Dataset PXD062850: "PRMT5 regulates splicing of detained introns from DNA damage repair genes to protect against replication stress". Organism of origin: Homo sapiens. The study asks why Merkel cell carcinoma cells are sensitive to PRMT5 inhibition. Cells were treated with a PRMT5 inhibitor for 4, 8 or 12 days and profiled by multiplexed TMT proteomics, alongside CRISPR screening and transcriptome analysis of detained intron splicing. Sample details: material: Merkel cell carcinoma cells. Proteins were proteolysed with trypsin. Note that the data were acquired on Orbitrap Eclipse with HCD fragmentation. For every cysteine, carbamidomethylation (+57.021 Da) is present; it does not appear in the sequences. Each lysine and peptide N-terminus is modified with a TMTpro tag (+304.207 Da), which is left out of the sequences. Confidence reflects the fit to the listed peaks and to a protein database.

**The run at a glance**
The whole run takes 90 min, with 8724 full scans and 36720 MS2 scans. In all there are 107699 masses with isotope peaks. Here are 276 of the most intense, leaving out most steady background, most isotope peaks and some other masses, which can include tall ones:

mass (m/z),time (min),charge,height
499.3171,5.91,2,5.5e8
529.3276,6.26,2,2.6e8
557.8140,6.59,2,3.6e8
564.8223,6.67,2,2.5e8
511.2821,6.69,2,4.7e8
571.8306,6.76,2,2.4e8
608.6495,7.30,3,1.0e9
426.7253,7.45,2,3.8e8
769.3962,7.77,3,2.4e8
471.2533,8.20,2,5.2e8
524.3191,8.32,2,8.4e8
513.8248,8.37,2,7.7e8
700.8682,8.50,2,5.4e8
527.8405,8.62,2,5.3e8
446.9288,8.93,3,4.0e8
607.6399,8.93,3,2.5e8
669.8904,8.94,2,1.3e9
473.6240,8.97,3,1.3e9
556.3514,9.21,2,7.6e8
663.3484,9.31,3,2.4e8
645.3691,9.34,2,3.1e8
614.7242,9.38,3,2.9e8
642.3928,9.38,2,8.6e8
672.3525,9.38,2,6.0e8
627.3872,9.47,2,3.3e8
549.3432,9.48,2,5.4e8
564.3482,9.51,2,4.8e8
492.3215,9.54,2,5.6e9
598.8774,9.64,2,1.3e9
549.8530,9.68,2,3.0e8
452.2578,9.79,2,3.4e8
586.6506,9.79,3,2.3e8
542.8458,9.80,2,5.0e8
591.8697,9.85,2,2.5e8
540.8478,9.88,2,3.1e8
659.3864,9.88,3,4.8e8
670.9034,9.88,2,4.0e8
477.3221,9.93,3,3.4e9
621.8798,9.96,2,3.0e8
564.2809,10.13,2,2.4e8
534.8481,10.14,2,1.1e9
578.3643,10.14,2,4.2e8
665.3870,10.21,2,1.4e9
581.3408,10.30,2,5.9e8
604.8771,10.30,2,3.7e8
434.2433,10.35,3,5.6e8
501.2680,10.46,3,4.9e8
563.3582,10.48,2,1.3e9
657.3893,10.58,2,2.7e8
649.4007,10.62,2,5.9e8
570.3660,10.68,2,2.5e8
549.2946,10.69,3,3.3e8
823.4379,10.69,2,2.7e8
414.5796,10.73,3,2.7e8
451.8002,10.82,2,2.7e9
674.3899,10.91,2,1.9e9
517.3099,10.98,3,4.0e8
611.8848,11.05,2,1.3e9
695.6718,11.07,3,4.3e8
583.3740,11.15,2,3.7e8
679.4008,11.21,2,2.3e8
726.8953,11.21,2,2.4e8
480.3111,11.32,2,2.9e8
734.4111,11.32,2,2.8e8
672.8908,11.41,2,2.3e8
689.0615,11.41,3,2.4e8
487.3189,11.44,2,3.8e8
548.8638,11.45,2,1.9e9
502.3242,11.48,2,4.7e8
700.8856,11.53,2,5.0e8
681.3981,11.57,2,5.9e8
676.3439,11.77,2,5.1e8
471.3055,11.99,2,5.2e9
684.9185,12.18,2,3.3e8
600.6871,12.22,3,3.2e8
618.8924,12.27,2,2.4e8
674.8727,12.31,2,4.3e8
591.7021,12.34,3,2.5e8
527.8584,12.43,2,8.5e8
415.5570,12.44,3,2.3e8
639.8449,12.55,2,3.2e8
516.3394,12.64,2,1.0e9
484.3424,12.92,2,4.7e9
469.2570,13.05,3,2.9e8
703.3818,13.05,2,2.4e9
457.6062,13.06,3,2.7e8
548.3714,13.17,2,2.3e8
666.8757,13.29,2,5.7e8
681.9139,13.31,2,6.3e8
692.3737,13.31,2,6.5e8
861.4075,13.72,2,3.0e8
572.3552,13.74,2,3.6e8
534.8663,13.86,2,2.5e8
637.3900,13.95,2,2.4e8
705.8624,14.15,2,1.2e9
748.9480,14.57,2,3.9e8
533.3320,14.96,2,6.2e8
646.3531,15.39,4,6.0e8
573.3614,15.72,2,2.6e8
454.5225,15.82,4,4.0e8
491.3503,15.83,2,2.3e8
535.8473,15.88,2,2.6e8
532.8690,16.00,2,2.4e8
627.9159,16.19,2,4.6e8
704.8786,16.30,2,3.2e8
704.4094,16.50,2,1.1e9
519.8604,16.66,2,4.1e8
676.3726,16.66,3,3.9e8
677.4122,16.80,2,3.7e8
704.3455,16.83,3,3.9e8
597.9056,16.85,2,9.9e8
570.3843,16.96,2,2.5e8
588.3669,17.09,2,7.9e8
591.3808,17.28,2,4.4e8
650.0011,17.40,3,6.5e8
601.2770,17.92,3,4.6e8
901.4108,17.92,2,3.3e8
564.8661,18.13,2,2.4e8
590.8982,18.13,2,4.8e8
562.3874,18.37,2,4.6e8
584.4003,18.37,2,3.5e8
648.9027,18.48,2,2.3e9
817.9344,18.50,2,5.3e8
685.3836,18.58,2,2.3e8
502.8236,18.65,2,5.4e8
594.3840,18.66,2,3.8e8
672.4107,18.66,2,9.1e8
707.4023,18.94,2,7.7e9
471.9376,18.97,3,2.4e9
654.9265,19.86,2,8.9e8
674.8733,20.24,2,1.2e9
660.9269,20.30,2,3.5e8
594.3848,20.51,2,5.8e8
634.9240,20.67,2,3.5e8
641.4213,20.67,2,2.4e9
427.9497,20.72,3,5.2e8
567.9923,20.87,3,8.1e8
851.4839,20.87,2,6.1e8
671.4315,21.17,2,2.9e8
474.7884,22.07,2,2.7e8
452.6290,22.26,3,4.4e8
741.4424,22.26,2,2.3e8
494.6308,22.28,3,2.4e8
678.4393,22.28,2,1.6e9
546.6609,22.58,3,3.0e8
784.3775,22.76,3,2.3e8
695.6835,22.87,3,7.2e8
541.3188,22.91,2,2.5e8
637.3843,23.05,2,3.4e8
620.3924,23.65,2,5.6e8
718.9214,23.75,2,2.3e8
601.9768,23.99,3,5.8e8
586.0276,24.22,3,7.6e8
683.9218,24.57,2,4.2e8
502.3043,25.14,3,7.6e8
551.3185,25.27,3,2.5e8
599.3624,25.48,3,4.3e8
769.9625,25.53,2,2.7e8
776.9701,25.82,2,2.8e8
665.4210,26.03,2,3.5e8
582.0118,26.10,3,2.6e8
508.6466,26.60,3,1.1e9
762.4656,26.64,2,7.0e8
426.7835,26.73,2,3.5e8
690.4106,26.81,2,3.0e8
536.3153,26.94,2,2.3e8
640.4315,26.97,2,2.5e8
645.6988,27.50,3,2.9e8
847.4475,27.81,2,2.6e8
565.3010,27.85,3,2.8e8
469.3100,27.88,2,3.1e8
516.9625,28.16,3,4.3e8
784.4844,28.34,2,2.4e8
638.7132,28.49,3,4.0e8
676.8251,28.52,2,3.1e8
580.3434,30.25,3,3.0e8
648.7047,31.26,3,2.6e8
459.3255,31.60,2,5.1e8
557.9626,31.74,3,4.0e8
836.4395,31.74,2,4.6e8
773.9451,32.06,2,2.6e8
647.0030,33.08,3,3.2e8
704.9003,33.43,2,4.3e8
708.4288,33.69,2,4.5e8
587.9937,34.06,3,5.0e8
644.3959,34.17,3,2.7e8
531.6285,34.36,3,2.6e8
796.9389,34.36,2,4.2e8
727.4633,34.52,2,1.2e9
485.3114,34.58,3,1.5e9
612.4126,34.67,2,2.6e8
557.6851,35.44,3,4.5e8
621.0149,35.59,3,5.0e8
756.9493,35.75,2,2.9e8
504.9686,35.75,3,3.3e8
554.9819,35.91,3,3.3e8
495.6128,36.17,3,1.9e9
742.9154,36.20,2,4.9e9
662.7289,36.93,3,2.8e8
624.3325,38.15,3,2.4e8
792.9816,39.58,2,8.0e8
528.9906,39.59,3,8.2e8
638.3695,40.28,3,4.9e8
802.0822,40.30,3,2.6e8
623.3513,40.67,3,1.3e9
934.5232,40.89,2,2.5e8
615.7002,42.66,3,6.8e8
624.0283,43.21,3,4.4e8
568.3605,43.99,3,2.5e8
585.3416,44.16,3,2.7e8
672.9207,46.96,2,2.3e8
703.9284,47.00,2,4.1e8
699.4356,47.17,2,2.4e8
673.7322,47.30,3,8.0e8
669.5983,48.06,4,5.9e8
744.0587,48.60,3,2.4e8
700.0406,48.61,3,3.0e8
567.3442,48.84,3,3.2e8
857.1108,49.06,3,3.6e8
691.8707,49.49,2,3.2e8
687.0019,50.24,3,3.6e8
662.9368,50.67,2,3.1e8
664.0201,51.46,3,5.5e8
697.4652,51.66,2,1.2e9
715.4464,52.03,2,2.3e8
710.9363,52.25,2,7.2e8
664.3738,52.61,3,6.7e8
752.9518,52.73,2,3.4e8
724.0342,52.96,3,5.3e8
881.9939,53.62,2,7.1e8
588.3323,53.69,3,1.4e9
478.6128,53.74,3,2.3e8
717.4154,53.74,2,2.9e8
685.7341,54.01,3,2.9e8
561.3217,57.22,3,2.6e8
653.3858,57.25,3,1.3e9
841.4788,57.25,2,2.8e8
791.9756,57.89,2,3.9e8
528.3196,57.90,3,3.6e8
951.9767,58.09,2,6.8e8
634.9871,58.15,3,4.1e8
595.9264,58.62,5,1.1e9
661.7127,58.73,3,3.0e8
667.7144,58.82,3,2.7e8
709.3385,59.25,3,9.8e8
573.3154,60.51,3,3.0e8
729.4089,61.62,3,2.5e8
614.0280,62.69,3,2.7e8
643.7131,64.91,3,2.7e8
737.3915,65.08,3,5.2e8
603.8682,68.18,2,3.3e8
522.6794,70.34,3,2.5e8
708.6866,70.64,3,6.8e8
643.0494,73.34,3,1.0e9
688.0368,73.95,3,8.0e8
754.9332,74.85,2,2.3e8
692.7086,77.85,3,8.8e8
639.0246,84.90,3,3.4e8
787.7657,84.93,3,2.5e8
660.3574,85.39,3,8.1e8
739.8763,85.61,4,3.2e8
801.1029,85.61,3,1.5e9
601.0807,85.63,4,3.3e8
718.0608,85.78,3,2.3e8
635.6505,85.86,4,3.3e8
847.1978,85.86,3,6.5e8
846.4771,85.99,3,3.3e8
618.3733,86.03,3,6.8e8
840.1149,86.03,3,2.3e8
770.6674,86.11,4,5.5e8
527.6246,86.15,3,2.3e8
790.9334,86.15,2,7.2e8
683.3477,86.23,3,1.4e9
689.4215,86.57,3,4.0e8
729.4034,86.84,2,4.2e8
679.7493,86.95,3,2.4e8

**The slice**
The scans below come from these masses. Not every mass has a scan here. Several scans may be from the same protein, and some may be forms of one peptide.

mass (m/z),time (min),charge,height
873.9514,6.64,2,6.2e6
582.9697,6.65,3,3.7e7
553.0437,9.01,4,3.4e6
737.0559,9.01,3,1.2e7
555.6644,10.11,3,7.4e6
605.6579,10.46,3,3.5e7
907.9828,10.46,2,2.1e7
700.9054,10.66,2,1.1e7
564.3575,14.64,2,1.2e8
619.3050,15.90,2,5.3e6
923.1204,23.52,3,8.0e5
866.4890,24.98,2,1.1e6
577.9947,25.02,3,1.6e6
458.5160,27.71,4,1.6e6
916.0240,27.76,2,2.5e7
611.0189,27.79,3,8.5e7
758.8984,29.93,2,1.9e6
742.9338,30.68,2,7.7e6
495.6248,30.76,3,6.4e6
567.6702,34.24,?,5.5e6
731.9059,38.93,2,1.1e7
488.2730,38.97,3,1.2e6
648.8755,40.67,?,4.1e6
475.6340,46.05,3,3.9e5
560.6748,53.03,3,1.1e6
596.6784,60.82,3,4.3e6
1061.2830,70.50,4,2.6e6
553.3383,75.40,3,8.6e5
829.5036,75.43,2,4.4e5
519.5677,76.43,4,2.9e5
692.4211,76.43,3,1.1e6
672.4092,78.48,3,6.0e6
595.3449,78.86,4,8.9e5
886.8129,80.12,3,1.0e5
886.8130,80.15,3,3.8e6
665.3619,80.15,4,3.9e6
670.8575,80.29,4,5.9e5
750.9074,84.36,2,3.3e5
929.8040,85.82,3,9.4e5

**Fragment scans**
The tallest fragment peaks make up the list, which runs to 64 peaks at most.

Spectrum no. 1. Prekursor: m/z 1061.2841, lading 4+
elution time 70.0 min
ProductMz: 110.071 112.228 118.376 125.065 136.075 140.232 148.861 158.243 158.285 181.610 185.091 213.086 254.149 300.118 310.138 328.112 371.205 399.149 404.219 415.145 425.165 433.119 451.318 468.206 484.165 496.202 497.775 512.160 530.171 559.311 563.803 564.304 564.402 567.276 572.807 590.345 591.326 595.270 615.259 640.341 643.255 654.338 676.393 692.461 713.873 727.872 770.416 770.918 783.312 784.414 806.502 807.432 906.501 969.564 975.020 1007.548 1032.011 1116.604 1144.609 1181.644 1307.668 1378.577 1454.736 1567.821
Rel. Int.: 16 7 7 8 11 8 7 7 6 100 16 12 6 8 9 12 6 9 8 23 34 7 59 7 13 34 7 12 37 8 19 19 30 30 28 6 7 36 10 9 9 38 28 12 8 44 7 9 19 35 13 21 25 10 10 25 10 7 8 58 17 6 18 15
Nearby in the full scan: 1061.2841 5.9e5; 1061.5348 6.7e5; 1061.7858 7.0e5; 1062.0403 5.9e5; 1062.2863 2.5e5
Top hit: GTNVMVTHYFLPPDDAVPSDDDLGTVPDYNQLK, probability 0.90
Source protein: Host cell factor 1 (HCFC1, P51610)
Labelled peaks: 451.318 y1; 564.402 y2; 692.461 y3; 806.502 y4; 969.564 y5; 1181.644 y7; 591.326 y7^2; 676.393 b4; 807.432 b5; 906.501 b6; 1007.548 b7; 1144.609 b8; 572.807 b8^2; 1307.668 b9; 654.338 b9^2; 1454.736 b10; 727.872 b10^2; 1567.821 b11; 784.414 b11^2; 1032.011 b16^2; 559.311 b3-H2O; 563.803 b8-H2O^2; 185.091 internal-PS; 213.086 internal-PD; 300.118 internal-PSD; 310.138 internal-PPD; 328.112 internal-PDD; 399.149 internal-PDDA; 415.145 internal-PSDD; 425.165 internal-PPDD; 433.119 internal-SDDD; 496.202 internal-PPDDA; 530.171 internal-PSDDD; 595.270 internal-PPDDAV; 643.255 internal-PSDDDL; 110.071 imm(H); 136.075 imm(Y); 564.304 b8-H2O^2 M+1

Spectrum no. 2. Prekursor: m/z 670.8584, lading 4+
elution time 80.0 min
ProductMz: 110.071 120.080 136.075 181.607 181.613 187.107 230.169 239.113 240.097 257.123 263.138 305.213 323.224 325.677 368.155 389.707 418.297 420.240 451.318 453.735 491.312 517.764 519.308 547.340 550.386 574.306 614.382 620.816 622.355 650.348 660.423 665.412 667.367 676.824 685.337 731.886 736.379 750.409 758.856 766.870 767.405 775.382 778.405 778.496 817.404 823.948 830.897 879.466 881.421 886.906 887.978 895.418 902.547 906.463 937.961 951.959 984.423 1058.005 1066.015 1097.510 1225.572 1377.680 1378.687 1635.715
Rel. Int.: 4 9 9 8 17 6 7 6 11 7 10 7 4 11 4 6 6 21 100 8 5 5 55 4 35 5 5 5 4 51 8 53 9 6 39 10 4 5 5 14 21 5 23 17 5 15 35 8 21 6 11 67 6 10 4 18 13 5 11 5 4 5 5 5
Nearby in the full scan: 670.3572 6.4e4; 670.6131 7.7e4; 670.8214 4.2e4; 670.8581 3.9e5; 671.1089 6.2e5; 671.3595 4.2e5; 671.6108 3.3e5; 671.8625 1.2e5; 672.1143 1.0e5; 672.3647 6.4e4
Top hit: DVMQQQLAEYQELLDVK and a sodium ion in place of a proton (+21.982 Da), position not fixed by the fragments, probability 0.90
Source protein: Lamin-B2 (LMNB2, Q03252)
Labelled peaks: 451.318 y1; 550.386 y2; 665.412 y3; 778.496 y4; 731.886 y9^2; 767.405 y10^2; 823.948 y11^2; 887.978 y12^2; 420.240 b1; 519.308 b2; 650.348 b3; 778.405 b4; 906.463 b5; 879.466 y12-NH3^2; 491.312 a2; 622.355 a3; 750.409 a4; 257.123 internal-QQ; 136.075 imm(Y); 305.213 whole tag

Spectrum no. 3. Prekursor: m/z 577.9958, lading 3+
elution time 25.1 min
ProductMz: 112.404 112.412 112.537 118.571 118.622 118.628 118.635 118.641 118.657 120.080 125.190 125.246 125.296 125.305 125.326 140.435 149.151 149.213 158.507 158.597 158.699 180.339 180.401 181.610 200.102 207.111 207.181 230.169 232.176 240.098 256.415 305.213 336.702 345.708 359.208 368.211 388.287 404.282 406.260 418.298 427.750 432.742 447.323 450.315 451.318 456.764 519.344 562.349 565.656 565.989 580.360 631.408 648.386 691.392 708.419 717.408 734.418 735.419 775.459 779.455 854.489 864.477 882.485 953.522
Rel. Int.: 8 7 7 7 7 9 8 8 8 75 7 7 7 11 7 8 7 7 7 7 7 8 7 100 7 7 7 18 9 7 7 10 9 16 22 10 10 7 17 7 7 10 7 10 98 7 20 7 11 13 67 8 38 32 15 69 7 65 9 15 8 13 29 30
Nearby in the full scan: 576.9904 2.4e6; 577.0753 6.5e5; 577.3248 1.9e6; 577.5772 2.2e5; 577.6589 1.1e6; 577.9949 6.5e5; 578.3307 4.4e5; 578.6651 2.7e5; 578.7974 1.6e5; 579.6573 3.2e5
Top hit: TIESFAAQEK, probability 0.99
Source protein: Luc7-like protein 3 (LUC7L3, O95232)
Labelled peaks: 451.318 y1; 580.360 y2; 708.419 y3; 779.455 y4; 406.260 b1; 519.344 b2; 648.386 b3; 735.419 b4; 882.485 b5; 953.522 b6; 562.349 y2-H2O; 691.392 y3-NH3; 345.708 y3-H2O^2; 717.408 b4-H2O; 864.477 b5-H2O; 854.489 a5; 200.102 internal-AQ; 120.080 imm(F); 305.213 whole tag

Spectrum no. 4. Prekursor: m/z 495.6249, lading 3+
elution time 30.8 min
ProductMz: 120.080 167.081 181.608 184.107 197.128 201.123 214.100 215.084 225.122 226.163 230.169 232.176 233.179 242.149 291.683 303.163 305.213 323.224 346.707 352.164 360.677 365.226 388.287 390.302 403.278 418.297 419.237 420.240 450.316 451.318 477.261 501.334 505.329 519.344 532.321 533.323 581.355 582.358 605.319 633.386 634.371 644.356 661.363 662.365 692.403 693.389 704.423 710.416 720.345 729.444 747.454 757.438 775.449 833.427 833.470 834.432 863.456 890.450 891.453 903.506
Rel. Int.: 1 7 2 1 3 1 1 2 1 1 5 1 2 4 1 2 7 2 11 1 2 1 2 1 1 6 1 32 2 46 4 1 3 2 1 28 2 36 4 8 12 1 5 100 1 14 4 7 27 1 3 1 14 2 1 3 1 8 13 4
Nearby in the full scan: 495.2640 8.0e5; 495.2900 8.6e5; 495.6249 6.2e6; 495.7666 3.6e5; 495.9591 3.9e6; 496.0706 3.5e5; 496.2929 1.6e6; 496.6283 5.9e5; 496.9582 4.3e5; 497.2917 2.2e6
Top hit: DLEIQMK, probability 0.98
Source protein: ADP-ribosylation factor GTPase-activating protein 3 (ARFGAP3, Q9NP61)
Labelled peaks: 451.318 y1; 226.163 y1^2; 582.358 y2; 291.683 y2^2; 710.416 y3; 420.240 b1; 533.323 b2; 662.365 b3; 775.449 b4; 903.506 b5; 692.403 y3-H2O; 693.389 y3-NH3; 644.356 b3-H2O; 757.438 b4-H2O; 505.329 a2; 634.371 a3; 747.454 a4; 242.149 internal-IQ; 305.213 whole tag

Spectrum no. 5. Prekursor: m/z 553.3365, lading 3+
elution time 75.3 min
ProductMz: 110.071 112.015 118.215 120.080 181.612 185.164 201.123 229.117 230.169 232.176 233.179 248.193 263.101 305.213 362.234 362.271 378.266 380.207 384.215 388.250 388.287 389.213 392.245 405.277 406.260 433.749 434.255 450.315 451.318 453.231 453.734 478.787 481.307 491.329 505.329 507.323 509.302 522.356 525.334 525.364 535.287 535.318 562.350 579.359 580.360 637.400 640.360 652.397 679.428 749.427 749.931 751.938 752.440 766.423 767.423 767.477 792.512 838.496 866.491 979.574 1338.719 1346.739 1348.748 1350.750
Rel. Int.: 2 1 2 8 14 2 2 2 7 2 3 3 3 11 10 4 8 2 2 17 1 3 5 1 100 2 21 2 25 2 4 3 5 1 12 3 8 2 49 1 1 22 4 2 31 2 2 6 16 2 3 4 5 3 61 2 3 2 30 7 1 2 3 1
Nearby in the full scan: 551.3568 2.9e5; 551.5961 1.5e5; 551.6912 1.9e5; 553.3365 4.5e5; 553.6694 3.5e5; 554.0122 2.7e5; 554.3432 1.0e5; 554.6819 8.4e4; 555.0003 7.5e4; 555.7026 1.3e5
Top hit: SLFDVLVEK, probability 0.99
Source protein: SRSF protein kinase 2 (SRPK2, P78362)
Labelled peaks: 451.318 y1; 580.360 y2; 679.428 y3; 792.512 y4; 392.245 b1; 505.329 b2; 652.397 b3; 767.423 b4; 866.491 b5; 979.574 b6; 562.350 y2-H2O; 388.250 y4-NH3^2; 838.496 a5; 120.080 imm(F); 305.213 whole tag

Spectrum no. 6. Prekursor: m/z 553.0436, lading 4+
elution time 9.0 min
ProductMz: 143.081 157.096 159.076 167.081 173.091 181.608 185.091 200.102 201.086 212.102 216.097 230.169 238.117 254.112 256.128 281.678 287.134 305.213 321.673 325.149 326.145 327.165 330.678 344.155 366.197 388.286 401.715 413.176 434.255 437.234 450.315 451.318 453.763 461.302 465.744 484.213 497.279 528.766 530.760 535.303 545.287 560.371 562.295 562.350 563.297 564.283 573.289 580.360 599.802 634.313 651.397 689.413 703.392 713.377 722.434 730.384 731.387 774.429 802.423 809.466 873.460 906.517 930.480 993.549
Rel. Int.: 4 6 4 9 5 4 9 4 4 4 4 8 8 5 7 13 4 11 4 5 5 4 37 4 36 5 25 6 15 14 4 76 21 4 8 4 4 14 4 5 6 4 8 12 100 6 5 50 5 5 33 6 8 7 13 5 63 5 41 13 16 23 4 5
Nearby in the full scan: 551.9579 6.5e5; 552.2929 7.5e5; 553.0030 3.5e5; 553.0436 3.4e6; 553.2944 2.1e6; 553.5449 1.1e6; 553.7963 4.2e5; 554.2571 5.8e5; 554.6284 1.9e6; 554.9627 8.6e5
Top hit: EEPAAAGSGAASPSAAEK, probability 0.99
Source protein: Myristoylated alanine-rich C-kinase substrate (MARCKS, P29966)
Labelled peaks: 451.318 y1; 580.360 y2; 651.397 y3; 722.434 y4; 809.466 y5; 906.517 y6; 453.763 y6^2; 993.549 y7; 497.279 y7^2; 434.255 b1; 563.297 b2; 731.387 b4; 802.423 b5; 873.460 b6; 930.480 b7; 562.350 y2-H2O; 281.678 y2-H2O^2; 545.287 b2-H2O; 713.377 b4-H2O; 535.303 a2; 703.392 a4; 774.429 a5; 143.081 internal-AA; 157.096 internal-SP-CO; 159.076 internal-AS; 167.081 internal-SP-H2O; 173.091 internal-AE-CO; 185.091 internal-SP; 200.102 internal-AAG; 201.086 internal-AE; 216.097 internal-AGS; 238.117 internal-ASP-H2O; 256.128 internal-ASP; 287.134 internal-AAGS; 327.165 internal-AASP; 305.213 whole tag

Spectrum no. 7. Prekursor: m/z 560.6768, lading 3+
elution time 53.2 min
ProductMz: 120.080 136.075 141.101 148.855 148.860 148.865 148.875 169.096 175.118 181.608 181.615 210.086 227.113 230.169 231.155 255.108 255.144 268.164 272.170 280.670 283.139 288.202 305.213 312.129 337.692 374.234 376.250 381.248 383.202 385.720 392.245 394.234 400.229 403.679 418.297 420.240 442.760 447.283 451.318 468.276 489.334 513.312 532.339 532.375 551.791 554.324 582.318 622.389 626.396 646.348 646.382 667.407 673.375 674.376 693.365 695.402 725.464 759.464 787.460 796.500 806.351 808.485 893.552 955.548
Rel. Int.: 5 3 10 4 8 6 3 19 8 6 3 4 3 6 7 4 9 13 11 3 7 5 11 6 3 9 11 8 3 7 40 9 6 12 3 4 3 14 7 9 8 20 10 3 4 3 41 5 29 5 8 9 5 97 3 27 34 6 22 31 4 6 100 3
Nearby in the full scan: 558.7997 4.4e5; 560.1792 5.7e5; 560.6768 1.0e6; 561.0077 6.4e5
Top hit: SPANLPAVLLQPR, probability 0.99
Source protein: Host cell factor 1 (HCFC1, P51610)
Labelled peaks: 175.118 y1; 272.170 y2; 400.229 y3; 513.312 y4; 626.396 y5; 725.464 y6; 796.500 y7; 893.552 y8; 447.283 y8^2; 392.245 b1; 674.376 b4; 787.460 b5; 955.548 b7; 255.144 y2-NH3; 383.202 y3-NH3; 532.339 a3; 646.382 a4; 759.464 a5; 141.101 internal-PA-CO; 169.096 internal-PA; 268.164 internal-PAV; 283.139 internal-PAN; 381.248 internal-LPAV; 622.389 internal-PAVLLQ; 305.213 whole tag

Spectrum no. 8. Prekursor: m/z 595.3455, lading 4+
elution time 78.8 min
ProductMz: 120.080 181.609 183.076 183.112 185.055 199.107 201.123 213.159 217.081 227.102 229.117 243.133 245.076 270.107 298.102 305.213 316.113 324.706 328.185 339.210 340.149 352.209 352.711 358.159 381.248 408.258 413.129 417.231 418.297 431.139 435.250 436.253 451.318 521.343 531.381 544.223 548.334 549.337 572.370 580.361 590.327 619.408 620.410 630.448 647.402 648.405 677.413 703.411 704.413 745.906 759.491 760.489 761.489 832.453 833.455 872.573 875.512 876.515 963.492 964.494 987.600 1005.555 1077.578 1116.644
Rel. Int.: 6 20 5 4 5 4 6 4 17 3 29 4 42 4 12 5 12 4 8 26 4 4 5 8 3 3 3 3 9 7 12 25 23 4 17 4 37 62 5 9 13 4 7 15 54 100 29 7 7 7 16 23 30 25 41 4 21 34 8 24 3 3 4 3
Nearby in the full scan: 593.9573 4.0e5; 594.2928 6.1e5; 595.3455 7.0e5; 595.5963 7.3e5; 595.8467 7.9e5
Top hit: ILVELDETSQGLVPEK, probability 0.99
Source protein: Disks large-associated protein 5 (DLGAP5, Q15398)
Labelled peaks: 451.318 y1; 580.361 y2; 677.413 y3; 339.210 y3^2; 418.297 b1; 531.381 b2; 630.448 b3; 759.491 b4; 872.573 b5; 987.600 b6; 1116.644 b7; 305.213 whole tag

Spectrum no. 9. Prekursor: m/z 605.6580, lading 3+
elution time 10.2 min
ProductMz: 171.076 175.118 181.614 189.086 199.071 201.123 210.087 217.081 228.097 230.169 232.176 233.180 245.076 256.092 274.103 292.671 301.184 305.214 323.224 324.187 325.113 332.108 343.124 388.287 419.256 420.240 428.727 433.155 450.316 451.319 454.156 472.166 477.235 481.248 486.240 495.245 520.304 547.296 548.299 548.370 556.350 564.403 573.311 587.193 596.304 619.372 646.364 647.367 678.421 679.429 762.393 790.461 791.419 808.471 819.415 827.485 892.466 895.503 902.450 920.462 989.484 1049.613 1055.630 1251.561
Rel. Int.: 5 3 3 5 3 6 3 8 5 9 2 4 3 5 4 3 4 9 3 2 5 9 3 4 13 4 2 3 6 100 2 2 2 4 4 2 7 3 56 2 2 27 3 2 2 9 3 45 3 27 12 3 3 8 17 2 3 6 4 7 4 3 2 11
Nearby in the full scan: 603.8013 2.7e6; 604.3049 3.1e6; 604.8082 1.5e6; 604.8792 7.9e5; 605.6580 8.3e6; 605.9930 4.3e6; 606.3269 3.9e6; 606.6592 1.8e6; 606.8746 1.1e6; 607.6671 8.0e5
Top hit: NEVN[Deamidated]GTSEDIK, probability 0.99
Source protein: Luc7-like protein 3 (LUC7L3, O95232)
Labelled peaks: 451.319 y1; 564.403 y2; 679.429 y3; 808.471 y4; 895.503 y5; 419.256 b1; 548.299 b2; 647.367 b3; 762.393 b4; 819.415 b5; 920.462 b6; 1251.561 b9; 790.461 y4-H2O; 902.450 b6-H2O; 989.484 b7-H2O; 520.304 a2; 619.372 a3; 791.419 a5; 892.466 a6; 171.076 internal-TS-H2O; 189.086 internal-TS; 199.071 internal-SE-H2O; 217.081 internal-SE; 245.076 internal-ED; 256.092 internal-N[Deamidated]GT-H2O; 274.103 internal-N[Deamidated]GT; 332.108 internal-SED; 433.155 internal-TSED; 305.214 whole tag

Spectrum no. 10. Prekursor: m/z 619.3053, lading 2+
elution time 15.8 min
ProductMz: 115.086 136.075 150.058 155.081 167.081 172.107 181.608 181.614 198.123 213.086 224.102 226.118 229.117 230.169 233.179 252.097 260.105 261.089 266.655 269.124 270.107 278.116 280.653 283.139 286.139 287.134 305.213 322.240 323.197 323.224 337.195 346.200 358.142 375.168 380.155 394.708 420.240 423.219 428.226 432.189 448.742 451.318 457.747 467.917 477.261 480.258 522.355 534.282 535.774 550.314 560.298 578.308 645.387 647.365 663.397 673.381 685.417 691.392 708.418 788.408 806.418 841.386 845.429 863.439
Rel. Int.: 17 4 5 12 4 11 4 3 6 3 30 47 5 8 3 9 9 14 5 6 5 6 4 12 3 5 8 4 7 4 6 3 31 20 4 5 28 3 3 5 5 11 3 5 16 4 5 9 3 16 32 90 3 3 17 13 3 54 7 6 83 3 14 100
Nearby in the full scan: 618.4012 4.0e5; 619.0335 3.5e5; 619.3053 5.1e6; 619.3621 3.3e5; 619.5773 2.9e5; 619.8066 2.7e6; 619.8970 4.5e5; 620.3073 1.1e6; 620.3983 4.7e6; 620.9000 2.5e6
Top hit: DGTLDGPQM, probability 0.99
Source protein: Methylthioribose-1-phosphate isomerase (MRI1, Q9BV20)
Labelled peaks: 150.058 y1; 278.116 y2; 375.168 y3; 432.189 y4; 420.240 b1; 477.261 b2; 578.308 b3; 691.392 b4; 806.418 b5; 863.439 b6; 260.105 y2-H2O; 261.089 y2-NH3; 358.142 y3-NH3; 560.298 b3-H2O; 673.381 b4-H2O; 788.408 b5-H2O; 845.429 b6-H2O; 550.314 a3; 663.397 a4; 155.081 internal-GP; 198.123 internal-PQ-CO; 226.118 internal-PQ; 229.117 internal-LD; 270.107 internal-DGP; 283.139 internal-GPQ; 286.139 internal-LDG; 305.213 whole tag

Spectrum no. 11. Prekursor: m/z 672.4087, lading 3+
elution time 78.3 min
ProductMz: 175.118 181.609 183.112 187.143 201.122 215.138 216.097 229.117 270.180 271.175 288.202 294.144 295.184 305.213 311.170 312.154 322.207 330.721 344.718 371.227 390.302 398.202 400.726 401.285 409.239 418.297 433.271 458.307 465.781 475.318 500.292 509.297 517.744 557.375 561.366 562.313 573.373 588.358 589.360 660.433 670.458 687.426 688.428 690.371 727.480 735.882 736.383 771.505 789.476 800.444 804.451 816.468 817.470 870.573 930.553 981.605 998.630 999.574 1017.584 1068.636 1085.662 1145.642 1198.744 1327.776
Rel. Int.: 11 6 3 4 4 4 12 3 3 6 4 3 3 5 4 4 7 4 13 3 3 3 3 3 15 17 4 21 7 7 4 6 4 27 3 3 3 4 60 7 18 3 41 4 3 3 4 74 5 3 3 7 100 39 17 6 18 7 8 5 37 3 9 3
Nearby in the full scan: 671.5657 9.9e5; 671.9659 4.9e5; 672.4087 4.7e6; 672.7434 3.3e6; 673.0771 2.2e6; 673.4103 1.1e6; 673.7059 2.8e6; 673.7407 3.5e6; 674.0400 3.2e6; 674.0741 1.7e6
Top hit: IGNVEISQVTIVGIIR, probability 0.99
Source protein: Replication protein A 32 kDa subunit (RPA2, P15927)
Labelled peaks: 175.118 y1; 288.202 y2; 401.285 y3; 458.307 y4; 557.375 y5; 670.458 y6; 771.505 y7; 870.573 y8; 998.630 y9; 1085.662 y10; 1198.744 y11; 418.297 b1; 475.318 b2; 589.360 b3; 688.428 b4; 817.470 b5; 930.553 b6; 1017.584 b7; 1145.642 b8; 271.175 y2-NH3; 981.605 y9-NH3; 1068.636 y10-NH3; 800.444 b5-NH3; 999.574 b7-H2O; 390.302 a1; 561.366 a3; 660.433 a4; 789.476 a5; 183.112 internal-IS-H2O; 187.143 internal-TI-CO; 201.122 internal-IS; 215.138 internal-TI; 216.097 internal-SQ; 229.117 internal-VE; 270.180 internal-IVG; 371.227 internal-TIVG; 305.213 whole tag

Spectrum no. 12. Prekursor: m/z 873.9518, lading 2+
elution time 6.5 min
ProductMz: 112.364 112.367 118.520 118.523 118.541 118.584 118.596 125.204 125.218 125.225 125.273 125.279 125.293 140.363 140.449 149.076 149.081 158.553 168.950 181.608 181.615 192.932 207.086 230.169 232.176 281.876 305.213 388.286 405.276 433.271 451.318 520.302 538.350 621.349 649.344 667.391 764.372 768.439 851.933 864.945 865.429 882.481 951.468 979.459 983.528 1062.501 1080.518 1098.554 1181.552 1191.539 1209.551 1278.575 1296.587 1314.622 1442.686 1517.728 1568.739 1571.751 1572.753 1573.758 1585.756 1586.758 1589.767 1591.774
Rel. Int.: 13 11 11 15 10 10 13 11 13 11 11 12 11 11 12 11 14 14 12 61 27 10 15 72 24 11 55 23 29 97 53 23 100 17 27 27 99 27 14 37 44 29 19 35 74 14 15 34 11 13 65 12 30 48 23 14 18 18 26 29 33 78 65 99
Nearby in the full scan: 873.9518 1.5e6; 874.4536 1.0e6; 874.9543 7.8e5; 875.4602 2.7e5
Top hit: QSEDTNTESK, probability 0.99
Source protein: Luc7-like protein 3 (LUC7L3, O95232)
Labelled peaks: 451.318 y1; 538.350 y2; 667.391 y3; 768.439 y4; 882.481 y5; 983.528 y6; 1098.554 y7; 1314.622 y9; 433.271 b1; 520.302 b2; 649.344 b3; 764.372 b4; 979.459 b6; 1080.518 b7; 1209.551 b8; 1296.587 b9; 1062.501 b7-H2O; 1191.539 b8-H2O; 1278.575 b9-H2O; 405.276 a1; 621.349 a3; 951.468 a6; 1181.552 a8; 864.945 parent-H2O^2; 305.213 whole tag

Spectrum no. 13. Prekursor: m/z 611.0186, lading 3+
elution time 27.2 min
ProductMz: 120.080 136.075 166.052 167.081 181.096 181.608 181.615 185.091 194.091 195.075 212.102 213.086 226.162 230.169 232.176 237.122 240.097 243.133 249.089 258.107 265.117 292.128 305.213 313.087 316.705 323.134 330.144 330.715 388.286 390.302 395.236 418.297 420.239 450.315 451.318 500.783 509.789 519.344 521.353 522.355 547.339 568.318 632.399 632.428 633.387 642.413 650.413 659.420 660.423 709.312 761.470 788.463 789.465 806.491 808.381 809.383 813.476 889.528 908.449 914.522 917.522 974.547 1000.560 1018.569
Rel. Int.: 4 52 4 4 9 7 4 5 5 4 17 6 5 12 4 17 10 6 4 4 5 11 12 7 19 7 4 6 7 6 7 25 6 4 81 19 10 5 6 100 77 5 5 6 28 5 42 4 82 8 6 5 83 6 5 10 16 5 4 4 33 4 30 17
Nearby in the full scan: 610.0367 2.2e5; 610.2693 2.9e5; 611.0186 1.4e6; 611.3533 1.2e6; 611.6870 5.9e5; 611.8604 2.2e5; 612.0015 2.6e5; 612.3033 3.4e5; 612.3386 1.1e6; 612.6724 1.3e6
Top hit: LELEQTYQAK, probability 0.99
Source protein: Lamin-B2 (LMNB2, Q03252)
Labelled peaks: 451.318 y1; 226.162 y1^2; 522.355 y2; 650.413 y3; 813.476 y4; 914.522 y5; 418.297 b1; 547.339 b2; 660.423 b3; 789.465 b4; 917.522 b5; 1018.569 b6; 632.399 y3-H2O; 633.387 y3-NH3; 642.413 b3-H2O; 1000.560 b6-H2O; 390.302 a1; 519.344 a2; 632.428 a3; 761.470 a4; 889.528 a5; 237.122 internal-TY-CO; 240.097 internal-EQ-H2O; 243.133 internal-EL; 258.107 internal-EQ; 265.117 internal-TY; 292.128 internal-YQ; 136.075 imm(Y); 305.213 whole tag

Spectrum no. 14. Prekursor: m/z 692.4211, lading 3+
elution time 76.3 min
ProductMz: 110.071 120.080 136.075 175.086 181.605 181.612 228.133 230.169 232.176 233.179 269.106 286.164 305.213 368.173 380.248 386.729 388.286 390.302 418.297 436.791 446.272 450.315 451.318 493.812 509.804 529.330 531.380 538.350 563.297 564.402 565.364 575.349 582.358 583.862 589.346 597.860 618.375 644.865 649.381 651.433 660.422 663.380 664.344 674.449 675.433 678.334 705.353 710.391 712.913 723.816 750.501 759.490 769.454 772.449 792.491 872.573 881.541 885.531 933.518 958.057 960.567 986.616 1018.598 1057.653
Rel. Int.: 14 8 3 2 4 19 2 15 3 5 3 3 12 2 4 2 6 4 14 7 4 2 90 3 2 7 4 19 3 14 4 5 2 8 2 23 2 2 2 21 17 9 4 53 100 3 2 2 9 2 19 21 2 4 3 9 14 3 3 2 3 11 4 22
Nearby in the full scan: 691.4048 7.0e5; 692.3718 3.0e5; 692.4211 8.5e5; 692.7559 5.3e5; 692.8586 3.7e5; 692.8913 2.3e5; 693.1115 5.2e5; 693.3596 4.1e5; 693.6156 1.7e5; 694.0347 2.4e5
Top hit: ILEVINAHMVLSK, probability 0.99
Source protein: Replication protein A 32 kDa subunit (RPA2, P15927)
Labelled peaks: 451.318 y1; 538.350 y2; 651.433 y3; 750.501 y4; 881.541 y5; 1018.598 y6; 509.804 y6^2; 418.297 b1; 531.380 b2; 660.422 b3; 759.490 b4; 872.573 b5; 986.616 b6; 1057.653 b7; 597.860 b8^2; 663.380 b9^2; 712.913 b10^2; 769.454 b11^2; 589.346 b8-NH3^2; 390.302 a1; 228.133 internal-IN; 269.106 internal-HM; 368.173 internal-HMV; 110.071 imm(H); 305.213 whole tag

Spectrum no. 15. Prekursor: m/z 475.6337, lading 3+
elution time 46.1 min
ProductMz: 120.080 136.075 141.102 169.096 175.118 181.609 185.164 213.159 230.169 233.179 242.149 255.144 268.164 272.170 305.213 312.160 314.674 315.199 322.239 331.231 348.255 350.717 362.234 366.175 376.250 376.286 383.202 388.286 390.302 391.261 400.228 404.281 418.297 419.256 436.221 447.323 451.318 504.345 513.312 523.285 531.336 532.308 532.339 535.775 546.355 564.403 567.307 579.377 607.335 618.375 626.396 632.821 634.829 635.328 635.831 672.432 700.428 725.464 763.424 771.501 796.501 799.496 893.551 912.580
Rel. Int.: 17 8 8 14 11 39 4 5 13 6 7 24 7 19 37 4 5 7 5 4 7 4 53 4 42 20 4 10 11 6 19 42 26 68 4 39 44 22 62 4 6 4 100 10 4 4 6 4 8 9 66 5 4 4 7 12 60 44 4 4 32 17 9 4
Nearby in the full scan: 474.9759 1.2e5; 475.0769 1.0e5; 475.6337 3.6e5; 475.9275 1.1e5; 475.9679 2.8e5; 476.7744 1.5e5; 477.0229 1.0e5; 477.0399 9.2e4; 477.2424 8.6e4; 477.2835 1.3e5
Relative to scan 7, the neutral mass is about 255.13 Da lighter. Recurring here: scan 7's y1, y2, y3, y4, y5, y6, y7 and y8. Moved by the same mass: that scan's b4 to 419.256 (b1 here), b5 to 532.339 (b2 here), b7 to 700.428 (b4 here).
Top hit: NLPAVLLQPR, probability 0.99
Source protein: Host cell factor 1 (HCFC1, P51610)
Labelled peaks: 175.118 y1; 272.170 y2; 400.228 y3; 513.312 y4; 626.396 y5; 725.464 y6; 796.501 y7; 893.551 y8; 419.256 b1; 532.339 b2; 700.428 b4; 799.496 b5; 912.580 b6; 255.144 y2-NH3; 383.202 y3-NH3; 391.261 a1; 504.345 a2; 672.432 a4; 771.501 a5; 141.102 internal-PA-CO; 169.096 internal-PA; 185.164 internal-VL-CO; 213.159 internal-VL; 242.149 internal-LQ; 268.164 internal-PAV; 305.213 whole tag

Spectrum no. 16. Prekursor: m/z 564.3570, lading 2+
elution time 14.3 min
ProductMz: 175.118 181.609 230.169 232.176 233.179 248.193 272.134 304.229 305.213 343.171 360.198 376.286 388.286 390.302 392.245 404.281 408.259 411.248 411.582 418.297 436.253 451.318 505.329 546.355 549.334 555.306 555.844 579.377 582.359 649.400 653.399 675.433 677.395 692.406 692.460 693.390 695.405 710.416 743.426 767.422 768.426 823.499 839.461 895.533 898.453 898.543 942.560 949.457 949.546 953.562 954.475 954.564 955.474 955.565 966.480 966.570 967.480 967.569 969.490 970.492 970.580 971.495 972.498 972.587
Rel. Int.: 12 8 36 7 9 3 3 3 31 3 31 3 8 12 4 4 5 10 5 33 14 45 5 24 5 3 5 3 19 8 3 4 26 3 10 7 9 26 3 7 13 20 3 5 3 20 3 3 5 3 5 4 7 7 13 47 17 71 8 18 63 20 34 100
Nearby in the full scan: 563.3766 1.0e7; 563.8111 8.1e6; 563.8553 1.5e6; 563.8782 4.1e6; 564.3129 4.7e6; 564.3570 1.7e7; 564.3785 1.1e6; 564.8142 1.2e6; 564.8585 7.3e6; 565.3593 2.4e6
Top hit: unidentified

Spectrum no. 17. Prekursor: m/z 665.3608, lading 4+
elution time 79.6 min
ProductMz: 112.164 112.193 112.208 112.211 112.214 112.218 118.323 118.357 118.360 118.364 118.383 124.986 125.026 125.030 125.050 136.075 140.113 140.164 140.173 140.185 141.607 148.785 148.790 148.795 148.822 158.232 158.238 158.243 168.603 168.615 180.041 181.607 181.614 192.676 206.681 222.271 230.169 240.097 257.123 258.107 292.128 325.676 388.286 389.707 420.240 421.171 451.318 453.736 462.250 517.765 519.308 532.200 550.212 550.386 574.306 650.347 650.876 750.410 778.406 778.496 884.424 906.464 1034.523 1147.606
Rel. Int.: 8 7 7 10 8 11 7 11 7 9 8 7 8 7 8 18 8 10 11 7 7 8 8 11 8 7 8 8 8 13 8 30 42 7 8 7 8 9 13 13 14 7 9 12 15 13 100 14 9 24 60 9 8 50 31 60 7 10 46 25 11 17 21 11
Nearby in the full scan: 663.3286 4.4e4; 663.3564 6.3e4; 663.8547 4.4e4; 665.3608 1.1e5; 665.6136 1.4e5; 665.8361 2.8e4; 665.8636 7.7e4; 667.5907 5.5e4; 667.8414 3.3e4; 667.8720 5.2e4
Compared with scan 2, the neutral mass is about 21.99 Da lighter. The peaks in common include that scan's b1, b2, b3, b4, b5, y1, y2 and y4.
Top hit: DVMQQQLAEYQELLDVK, probability 0.99
Source protein: Lamin-B2 (LMNB2, Q03252)
Labelled peaks: 451.318 y1; 550.386 y2; 778.496 y4; 420.240 b1; 519.308 b2; 650.347 b3; 778.406 b4; 906.464 b5; 1034.523 b6; 1147.606 b7; 750.410 a4; 240.097 internal-QE-H2O; 257.123 internal-QQ; 258.107 internal-QE; 292.128 internal-YQ; 421.171 internal-EYQ; 550.212 internal-EYQE; 136.075 imm(Y)

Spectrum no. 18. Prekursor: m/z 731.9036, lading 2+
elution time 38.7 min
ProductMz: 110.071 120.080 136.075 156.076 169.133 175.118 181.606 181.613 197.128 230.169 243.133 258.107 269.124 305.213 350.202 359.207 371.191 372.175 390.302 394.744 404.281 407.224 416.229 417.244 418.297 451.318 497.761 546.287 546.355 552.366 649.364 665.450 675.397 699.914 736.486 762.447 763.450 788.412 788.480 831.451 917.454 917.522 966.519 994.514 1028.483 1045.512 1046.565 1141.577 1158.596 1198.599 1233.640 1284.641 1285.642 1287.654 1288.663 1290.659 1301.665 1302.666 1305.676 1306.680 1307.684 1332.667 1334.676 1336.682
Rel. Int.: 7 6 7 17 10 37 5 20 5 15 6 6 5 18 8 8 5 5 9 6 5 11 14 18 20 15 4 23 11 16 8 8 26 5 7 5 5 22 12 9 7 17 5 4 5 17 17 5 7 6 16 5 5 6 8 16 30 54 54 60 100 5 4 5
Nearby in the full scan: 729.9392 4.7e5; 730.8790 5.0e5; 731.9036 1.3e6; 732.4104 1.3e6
Top hit: LQEIEELER, probability 0.99
Source protein: SRSF protein kinase 2 (SRPK2, P78362)
Labelled peaks: 175.118 y1; 417.244 y3; 546.287 y4; 788.412 y6; 917.454 y7; 1045.512 y8; 418.297 b1; 546.355 b2; 675.397 b3; 788.480 b4; 917.522 b5; 1046.565 b6; 1028.483 y8-NH3; 390.302 a1; 371.191 internal-QEI; 372.175 internal-EIE; 305.213 whole tag

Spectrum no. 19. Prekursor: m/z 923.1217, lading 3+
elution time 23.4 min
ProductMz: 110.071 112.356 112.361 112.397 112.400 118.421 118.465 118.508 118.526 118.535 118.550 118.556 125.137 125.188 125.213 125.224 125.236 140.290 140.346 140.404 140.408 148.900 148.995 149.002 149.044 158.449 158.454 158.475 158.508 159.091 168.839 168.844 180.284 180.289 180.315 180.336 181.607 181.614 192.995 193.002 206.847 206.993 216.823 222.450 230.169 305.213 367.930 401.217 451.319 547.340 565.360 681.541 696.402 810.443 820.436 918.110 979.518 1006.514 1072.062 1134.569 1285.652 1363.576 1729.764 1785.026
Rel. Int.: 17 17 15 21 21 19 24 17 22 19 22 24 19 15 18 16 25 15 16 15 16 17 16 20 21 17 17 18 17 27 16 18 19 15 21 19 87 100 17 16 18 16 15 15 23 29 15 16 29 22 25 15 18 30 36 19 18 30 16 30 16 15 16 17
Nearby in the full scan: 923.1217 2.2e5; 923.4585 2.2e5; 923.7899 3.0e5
Top hit: LEESGWQVNNNMNHNMNK, probability 0.90
Source protein: Disks large-associated protein 5 (DLGAP5, Q15398)
Labelled peaks: 451.319 y1; 565.360 y2; 696.402 y3; 810.443 y4; 547.340 b2; 820.436 b5; 1006.514 b6; 1134.569 b7; 110.071 imm(H); 159.091 imm(W); 305.213 whole tag

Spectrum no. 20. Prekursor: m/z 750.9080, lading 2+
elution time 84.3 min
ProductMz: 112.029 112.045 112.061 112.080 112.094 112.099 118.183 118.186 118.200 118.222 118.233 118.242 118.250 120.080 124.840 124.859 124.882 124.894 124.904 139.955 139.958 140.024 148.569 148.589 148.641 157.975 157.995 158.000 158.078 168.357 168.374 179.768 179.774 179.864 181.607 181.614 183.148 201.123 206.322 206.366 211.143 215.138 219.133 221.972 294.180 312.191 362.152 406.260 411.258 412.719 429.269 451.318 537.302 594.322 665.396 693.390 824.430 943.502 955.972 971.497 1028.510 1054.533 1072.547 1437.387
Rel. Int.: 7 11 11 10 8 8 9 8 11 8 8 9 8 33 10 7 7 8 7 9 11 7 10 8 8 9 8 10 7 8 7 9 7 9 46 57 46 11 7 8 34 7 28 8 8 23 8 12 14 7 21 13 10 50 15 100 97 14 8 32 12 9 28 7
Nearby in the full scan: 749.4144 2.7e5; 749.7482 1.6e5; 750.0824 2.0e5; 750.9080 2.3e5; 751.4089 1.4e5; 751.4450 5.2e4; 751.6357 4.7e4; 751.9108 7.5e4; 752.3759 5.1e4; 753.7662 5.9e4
Top hit: TMGVMFTPLTV, probability 0.99
Source protein: Eukaryotic translation initiation factor 3 subunit F (EIF3F, O00303)
Labelled peaks: 219.133 y2; 429.269 y4; 406.260 b1; 537.302 b2; 594.322 b3; 693.390 b4; 824.430 b5; 971.497 b6; 1072.547 b7; 201.123 y2-H2O; 411.258 y4-H2O; 1054.533 b7-H2O; 665.396 a4; 943.502 a6; 183.148 internal-PL-CO; 211.143 internal-PL; 215.138 internal-LT; 294.180 internal-TPL-H2O; 312.191 internal-TPL; 120.080 imm(F)

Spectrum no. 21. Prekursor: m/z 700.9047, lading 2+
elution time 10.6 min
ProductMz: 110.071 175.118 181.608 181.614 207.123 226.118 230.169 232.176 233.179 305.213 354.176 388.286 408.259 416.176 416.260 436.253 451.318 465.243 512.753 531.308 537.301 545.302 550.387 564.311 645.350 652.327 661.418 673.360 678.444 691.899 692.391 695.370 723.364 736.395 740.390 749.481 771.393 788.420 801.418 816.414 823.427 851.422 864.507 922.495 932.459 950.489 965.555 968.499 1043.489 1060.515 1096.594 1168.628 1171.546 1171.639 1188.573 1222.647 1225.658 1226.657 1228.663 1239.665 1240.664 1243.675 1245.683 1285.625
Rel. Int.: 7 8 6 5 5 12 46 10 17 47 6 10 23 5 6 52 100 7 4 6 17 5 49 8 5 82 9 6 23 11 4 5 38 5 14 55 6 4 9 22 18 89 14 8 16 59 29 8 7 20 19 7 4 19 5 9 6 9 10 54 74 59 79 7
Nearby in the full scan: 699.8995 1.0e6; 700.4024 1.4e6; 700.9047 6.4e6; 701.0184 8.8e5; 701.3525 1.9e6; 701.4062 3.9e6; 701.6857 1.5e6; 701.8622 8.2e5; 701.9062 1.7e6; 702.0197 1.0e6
Top hit: MTDAQVK, probability 0.99
Source protein: T-cell leukemia homeobox protein 1 (TLX1, P31314) (or a close relative)
Labelled peaks: 451.318 y1; 550.387 y2; 678.444 y3; 749.481 y4; 864.507 y5; 965.555 y6; 436.253 b1; 537.301 b2; 652.327 b3; 723.364 b4; 851.422 b5; 950.489 b6; 661.418 y3-NH3; 408.259 a1; 695.370 a4; 823.427 a5; 922.495 a6; 691.899 parent-H2O^2; 692.391 parent-NH3^2; 416.176 internal-TDAQ; 305.213 whole tag

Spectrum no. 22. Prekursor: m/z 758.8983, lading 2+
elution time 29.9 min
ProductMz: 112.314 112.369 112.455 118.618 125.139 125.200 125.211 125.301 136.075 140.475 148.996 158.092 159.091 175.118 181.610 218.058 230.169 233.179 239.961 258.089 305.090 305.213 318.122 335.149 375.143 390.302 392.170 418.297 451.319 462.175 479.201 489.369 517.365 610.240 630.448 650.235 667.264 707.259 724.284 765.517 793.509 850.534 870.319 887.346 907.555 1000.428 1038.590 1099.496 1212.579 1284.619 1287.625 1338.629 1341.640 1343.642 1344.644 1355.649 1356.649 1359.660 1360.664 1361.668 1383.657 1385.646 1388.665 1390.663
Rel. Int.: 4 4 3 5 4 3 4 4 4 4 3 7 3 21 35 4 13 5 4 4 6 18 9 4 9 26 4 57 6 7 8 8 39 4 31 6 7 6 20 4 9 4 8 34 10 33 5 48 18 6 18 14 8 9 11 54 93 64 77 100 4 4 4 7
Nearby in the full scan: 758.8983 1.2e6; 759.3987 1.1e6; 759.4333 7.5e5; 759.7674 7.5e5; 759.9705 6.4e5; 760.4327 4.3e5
Top hit: LVIYGGMSGCR, probability 0.99
Source protein: Host cell factor 1 (HCFC1, P51610)
Labelled peaks: 175.118 y1; 335.149 y2; 392.170 y3; 479.201 y4; 610.240 y5; 667.264 y6; 724.284 y7; 887.346 y8; 1000.428 y9; 1099.496 y10; 418.297 b1; 517.365 b2; 630.448 b3; 793.509 b4; 850.534 b5; 907.555 b6; 1038.590 b7; 158.092 y1-NH3; 318.122 y2-NH3; 375.143 y3-NH3; 462.175 y4-NH3; 650.235 y6-NH3; 707.259 y7-NH3; 870.319 y8-NH3; 390.302 a1; 489.369 a2; 765.517 a4; 218.058 internal-GC; 305.090 internal-SGC; 136.075 imm(Y); 305.213 whole tag

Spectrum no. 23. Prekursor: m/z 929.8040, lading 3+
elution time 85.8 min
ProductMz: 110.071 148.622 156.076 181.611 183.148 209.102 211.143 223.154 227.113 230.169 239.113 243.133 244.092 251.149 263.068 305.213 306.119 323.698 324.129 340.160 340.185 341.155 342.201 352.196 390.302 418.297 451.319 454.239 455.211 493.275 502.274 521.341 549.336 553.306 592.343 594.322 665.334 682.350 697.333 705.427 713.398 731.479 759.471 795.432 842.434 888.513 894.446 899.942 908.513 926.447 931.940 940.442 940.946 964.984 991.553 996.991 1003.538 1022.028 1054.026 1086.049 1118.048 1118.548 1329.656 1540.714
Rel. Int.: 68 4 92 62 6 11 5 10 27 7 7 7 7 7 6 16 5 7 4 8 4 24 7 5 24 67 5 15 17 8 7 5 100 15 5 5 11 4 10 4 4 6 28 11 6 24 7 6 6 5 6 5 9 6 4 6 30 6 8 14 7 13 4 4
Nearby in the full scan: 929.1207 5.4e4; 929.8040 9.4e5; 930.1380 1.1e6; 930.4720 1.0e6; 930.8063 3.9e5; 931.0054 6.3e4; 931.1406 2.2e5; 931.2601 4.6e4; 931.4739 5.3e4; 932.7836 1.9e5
Top hit: IMPLEDM[Oxidation]NEFTTHILEVINAH, probability 0.99
Source protein: Replication protein A 32 kDa subunit (RPA2, P15927)
Labelled peaks: 156.076 y1; 227.113 y2; 341.155 y3; 454.239 y4; 553.306 y5; 682.350 y6; 795.432 y7; 908.513 y8; 418.297 b1; 549.336 b2; 759.471 b4; 888.513 b5; 1003.538 b6; 1540.714 b10; 940.442 b13^2; 996.991 b14^2; 1118.048 b16^2; 209.102 y2-H2O; 324.129 y3-NH3; 1329.656 b9-CH4SO; 390.302 a1; 521.341 a2; 731.479 a4; 183.148 internal-PL-CO; 211.143 internal-PL; 223.154 internal-HI-CO; 239.113 internal-TH; 243.133 internal-LE; 244.092 internal-NE; 251.149 internal-HI; 263.068 internal-DM[Oxidation]; 340.160 internal-TTH; 340.185 internal-PLE; 342.201 internal-LEV; 352.196 internal-THI; 455.211 internal-PLED; 493.275 internal-HILE; 110.071 imm(H); 305.213 whole tag; 940.946 b13^2 M+1; 1118.548 b16^2 M+1

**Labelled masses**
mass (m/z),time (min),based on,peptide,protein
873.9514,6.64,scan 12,QSEDTNTESK,LUC7L3
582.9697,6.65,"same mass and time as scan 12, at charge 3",QSEDTNTESK,LUC7L3
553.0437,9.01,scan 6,EEPAAAGSGAASPSAAEK,MARCKS
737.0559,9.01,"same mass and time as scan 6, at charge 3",EEPAAAGSGAASPSAAEK,MARCKS
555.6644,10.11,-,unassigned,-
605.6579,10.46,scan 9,NEVN[Deamidated]GTSEDIK,LUC7L3
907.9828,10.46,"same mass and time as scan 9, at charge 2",NEVN[Deamidated]GTSEDIK,LUC7L3
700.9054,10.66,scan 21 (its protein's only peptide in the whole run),MTDAQVK,TLX1 (or a close relative) (rests on one peptide)
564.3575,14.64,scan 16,unassigned,-
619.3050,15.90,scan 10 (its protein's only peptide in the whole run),DGTLDGPQM,MRI1 (rests on one peptide)
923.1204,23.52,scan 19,LEESGWQVNNNMNHNMNK,DLGAP5
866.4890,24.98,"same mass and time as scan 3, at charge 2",TIESFAAQEK,LUC7L3
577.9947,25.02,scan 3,TIESFAAQEK,LUC7L3
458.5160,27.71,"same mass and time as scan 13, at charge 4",LELEQTYQAK,LMNB2
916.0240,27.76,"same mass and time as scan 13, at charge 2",LELEQTYQAK,LMNB2
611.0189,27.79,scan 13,LELEQTYQAK,LMNB2
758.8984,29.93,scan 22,LVIYGGMSGCR,HCFC1
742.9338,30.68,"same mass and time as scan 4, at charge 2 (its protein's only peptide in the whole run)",DLEIQMK,ARFGAP3 (rests on one peptide)
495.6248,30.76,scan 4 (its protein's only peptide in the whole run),DLEIQMK,ARFGAP3 (rests on one peptide)
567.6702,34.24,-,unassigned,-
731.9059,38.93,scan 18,LQEIEELER,SRPK2
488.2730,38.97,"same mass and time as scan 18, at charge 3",LQEIEELER,SRPK2
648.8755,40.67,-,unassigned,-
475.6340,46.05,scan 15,NLPAVLLQPR,HCFC1
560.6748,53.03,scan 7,SPANLPAVLLQPR,HCFC1
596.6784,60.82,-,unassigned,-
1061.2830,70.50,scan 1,GTNVMVTHYFLPPDDAVPSDDDLGTVPDYNQLK,HCFC1
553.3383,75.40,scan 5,SLFDVLVEK,SRPK2
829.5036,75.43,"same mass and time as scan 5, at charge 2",SLFDVLVEK,SRPK2
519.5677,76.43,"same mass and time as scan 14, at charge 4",ILEVINAHMVLSK,RPA2
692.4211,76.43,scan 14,ILEVINAHMVLSK,RPA2
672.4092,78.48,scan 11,IGNVEISQVTIVGIIR,RPA2
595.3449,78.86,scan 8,ILVELDETSQGLVPEK,DLGAP5
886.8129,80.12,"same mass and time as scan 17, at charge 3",DVMQQQLAEYQELLDVK,LMNB2
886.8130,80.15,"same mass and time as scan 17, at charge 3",DVMQQQLAEYQELLDVK,LMNB2
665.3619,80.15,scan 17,DVMQQQLAEYQELLDVK,LMNB2
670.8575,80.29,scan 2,"DVMQQQLAEYQELLDVK and a sodium ion in place of a proton (+21.982 Da), position not fixed by the fragments",LMNB2
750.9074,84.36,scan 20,TMGVMFTPLTV,EIF3F
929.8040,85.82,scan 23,IMPLEDM[Oxidation]NEFTTHILEVINAH,RPA2

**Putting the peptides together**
- Scans 1, 7, 15 and 22: 4 peptides of Host cell factor 1 (HCFC1, P51610). These scans cover residues 6-18, 218-228 and 1820-1852 of its 2035 residues.
- Scans 2, 13 and 17: 2 peptides of Lamin-B2 (LMNB2, Q03252). These scans cover residues 276-285 and 365-381 of its 620 residues.
- Scans 3, 9 and 12: 3 peptides of Luc7-like protein 3 (LUC7L3, O95232). These scans cover residues 178-187, 399-408 and 414-424 of its 432 residues.
- Scans 5 and 18: 2 peptides of SRSF protein kinase 2 (SRPK2, P78362). These scans cover residues 287-295 and 640-648 of its 688 residues.
- Scans 8 and 19: 2 peptides of Disks large-associated protein 5 (DLGAP5, Q15398). These scans cover residues 59-74 and 530-547 of its 846 residues.
- Scans 11, 14 and 23: 3 peptides of Replication protein A 32 kDa subunit (RPA2, P15927). These scans cover residues 66-81 and 146-171 of its 270 residues.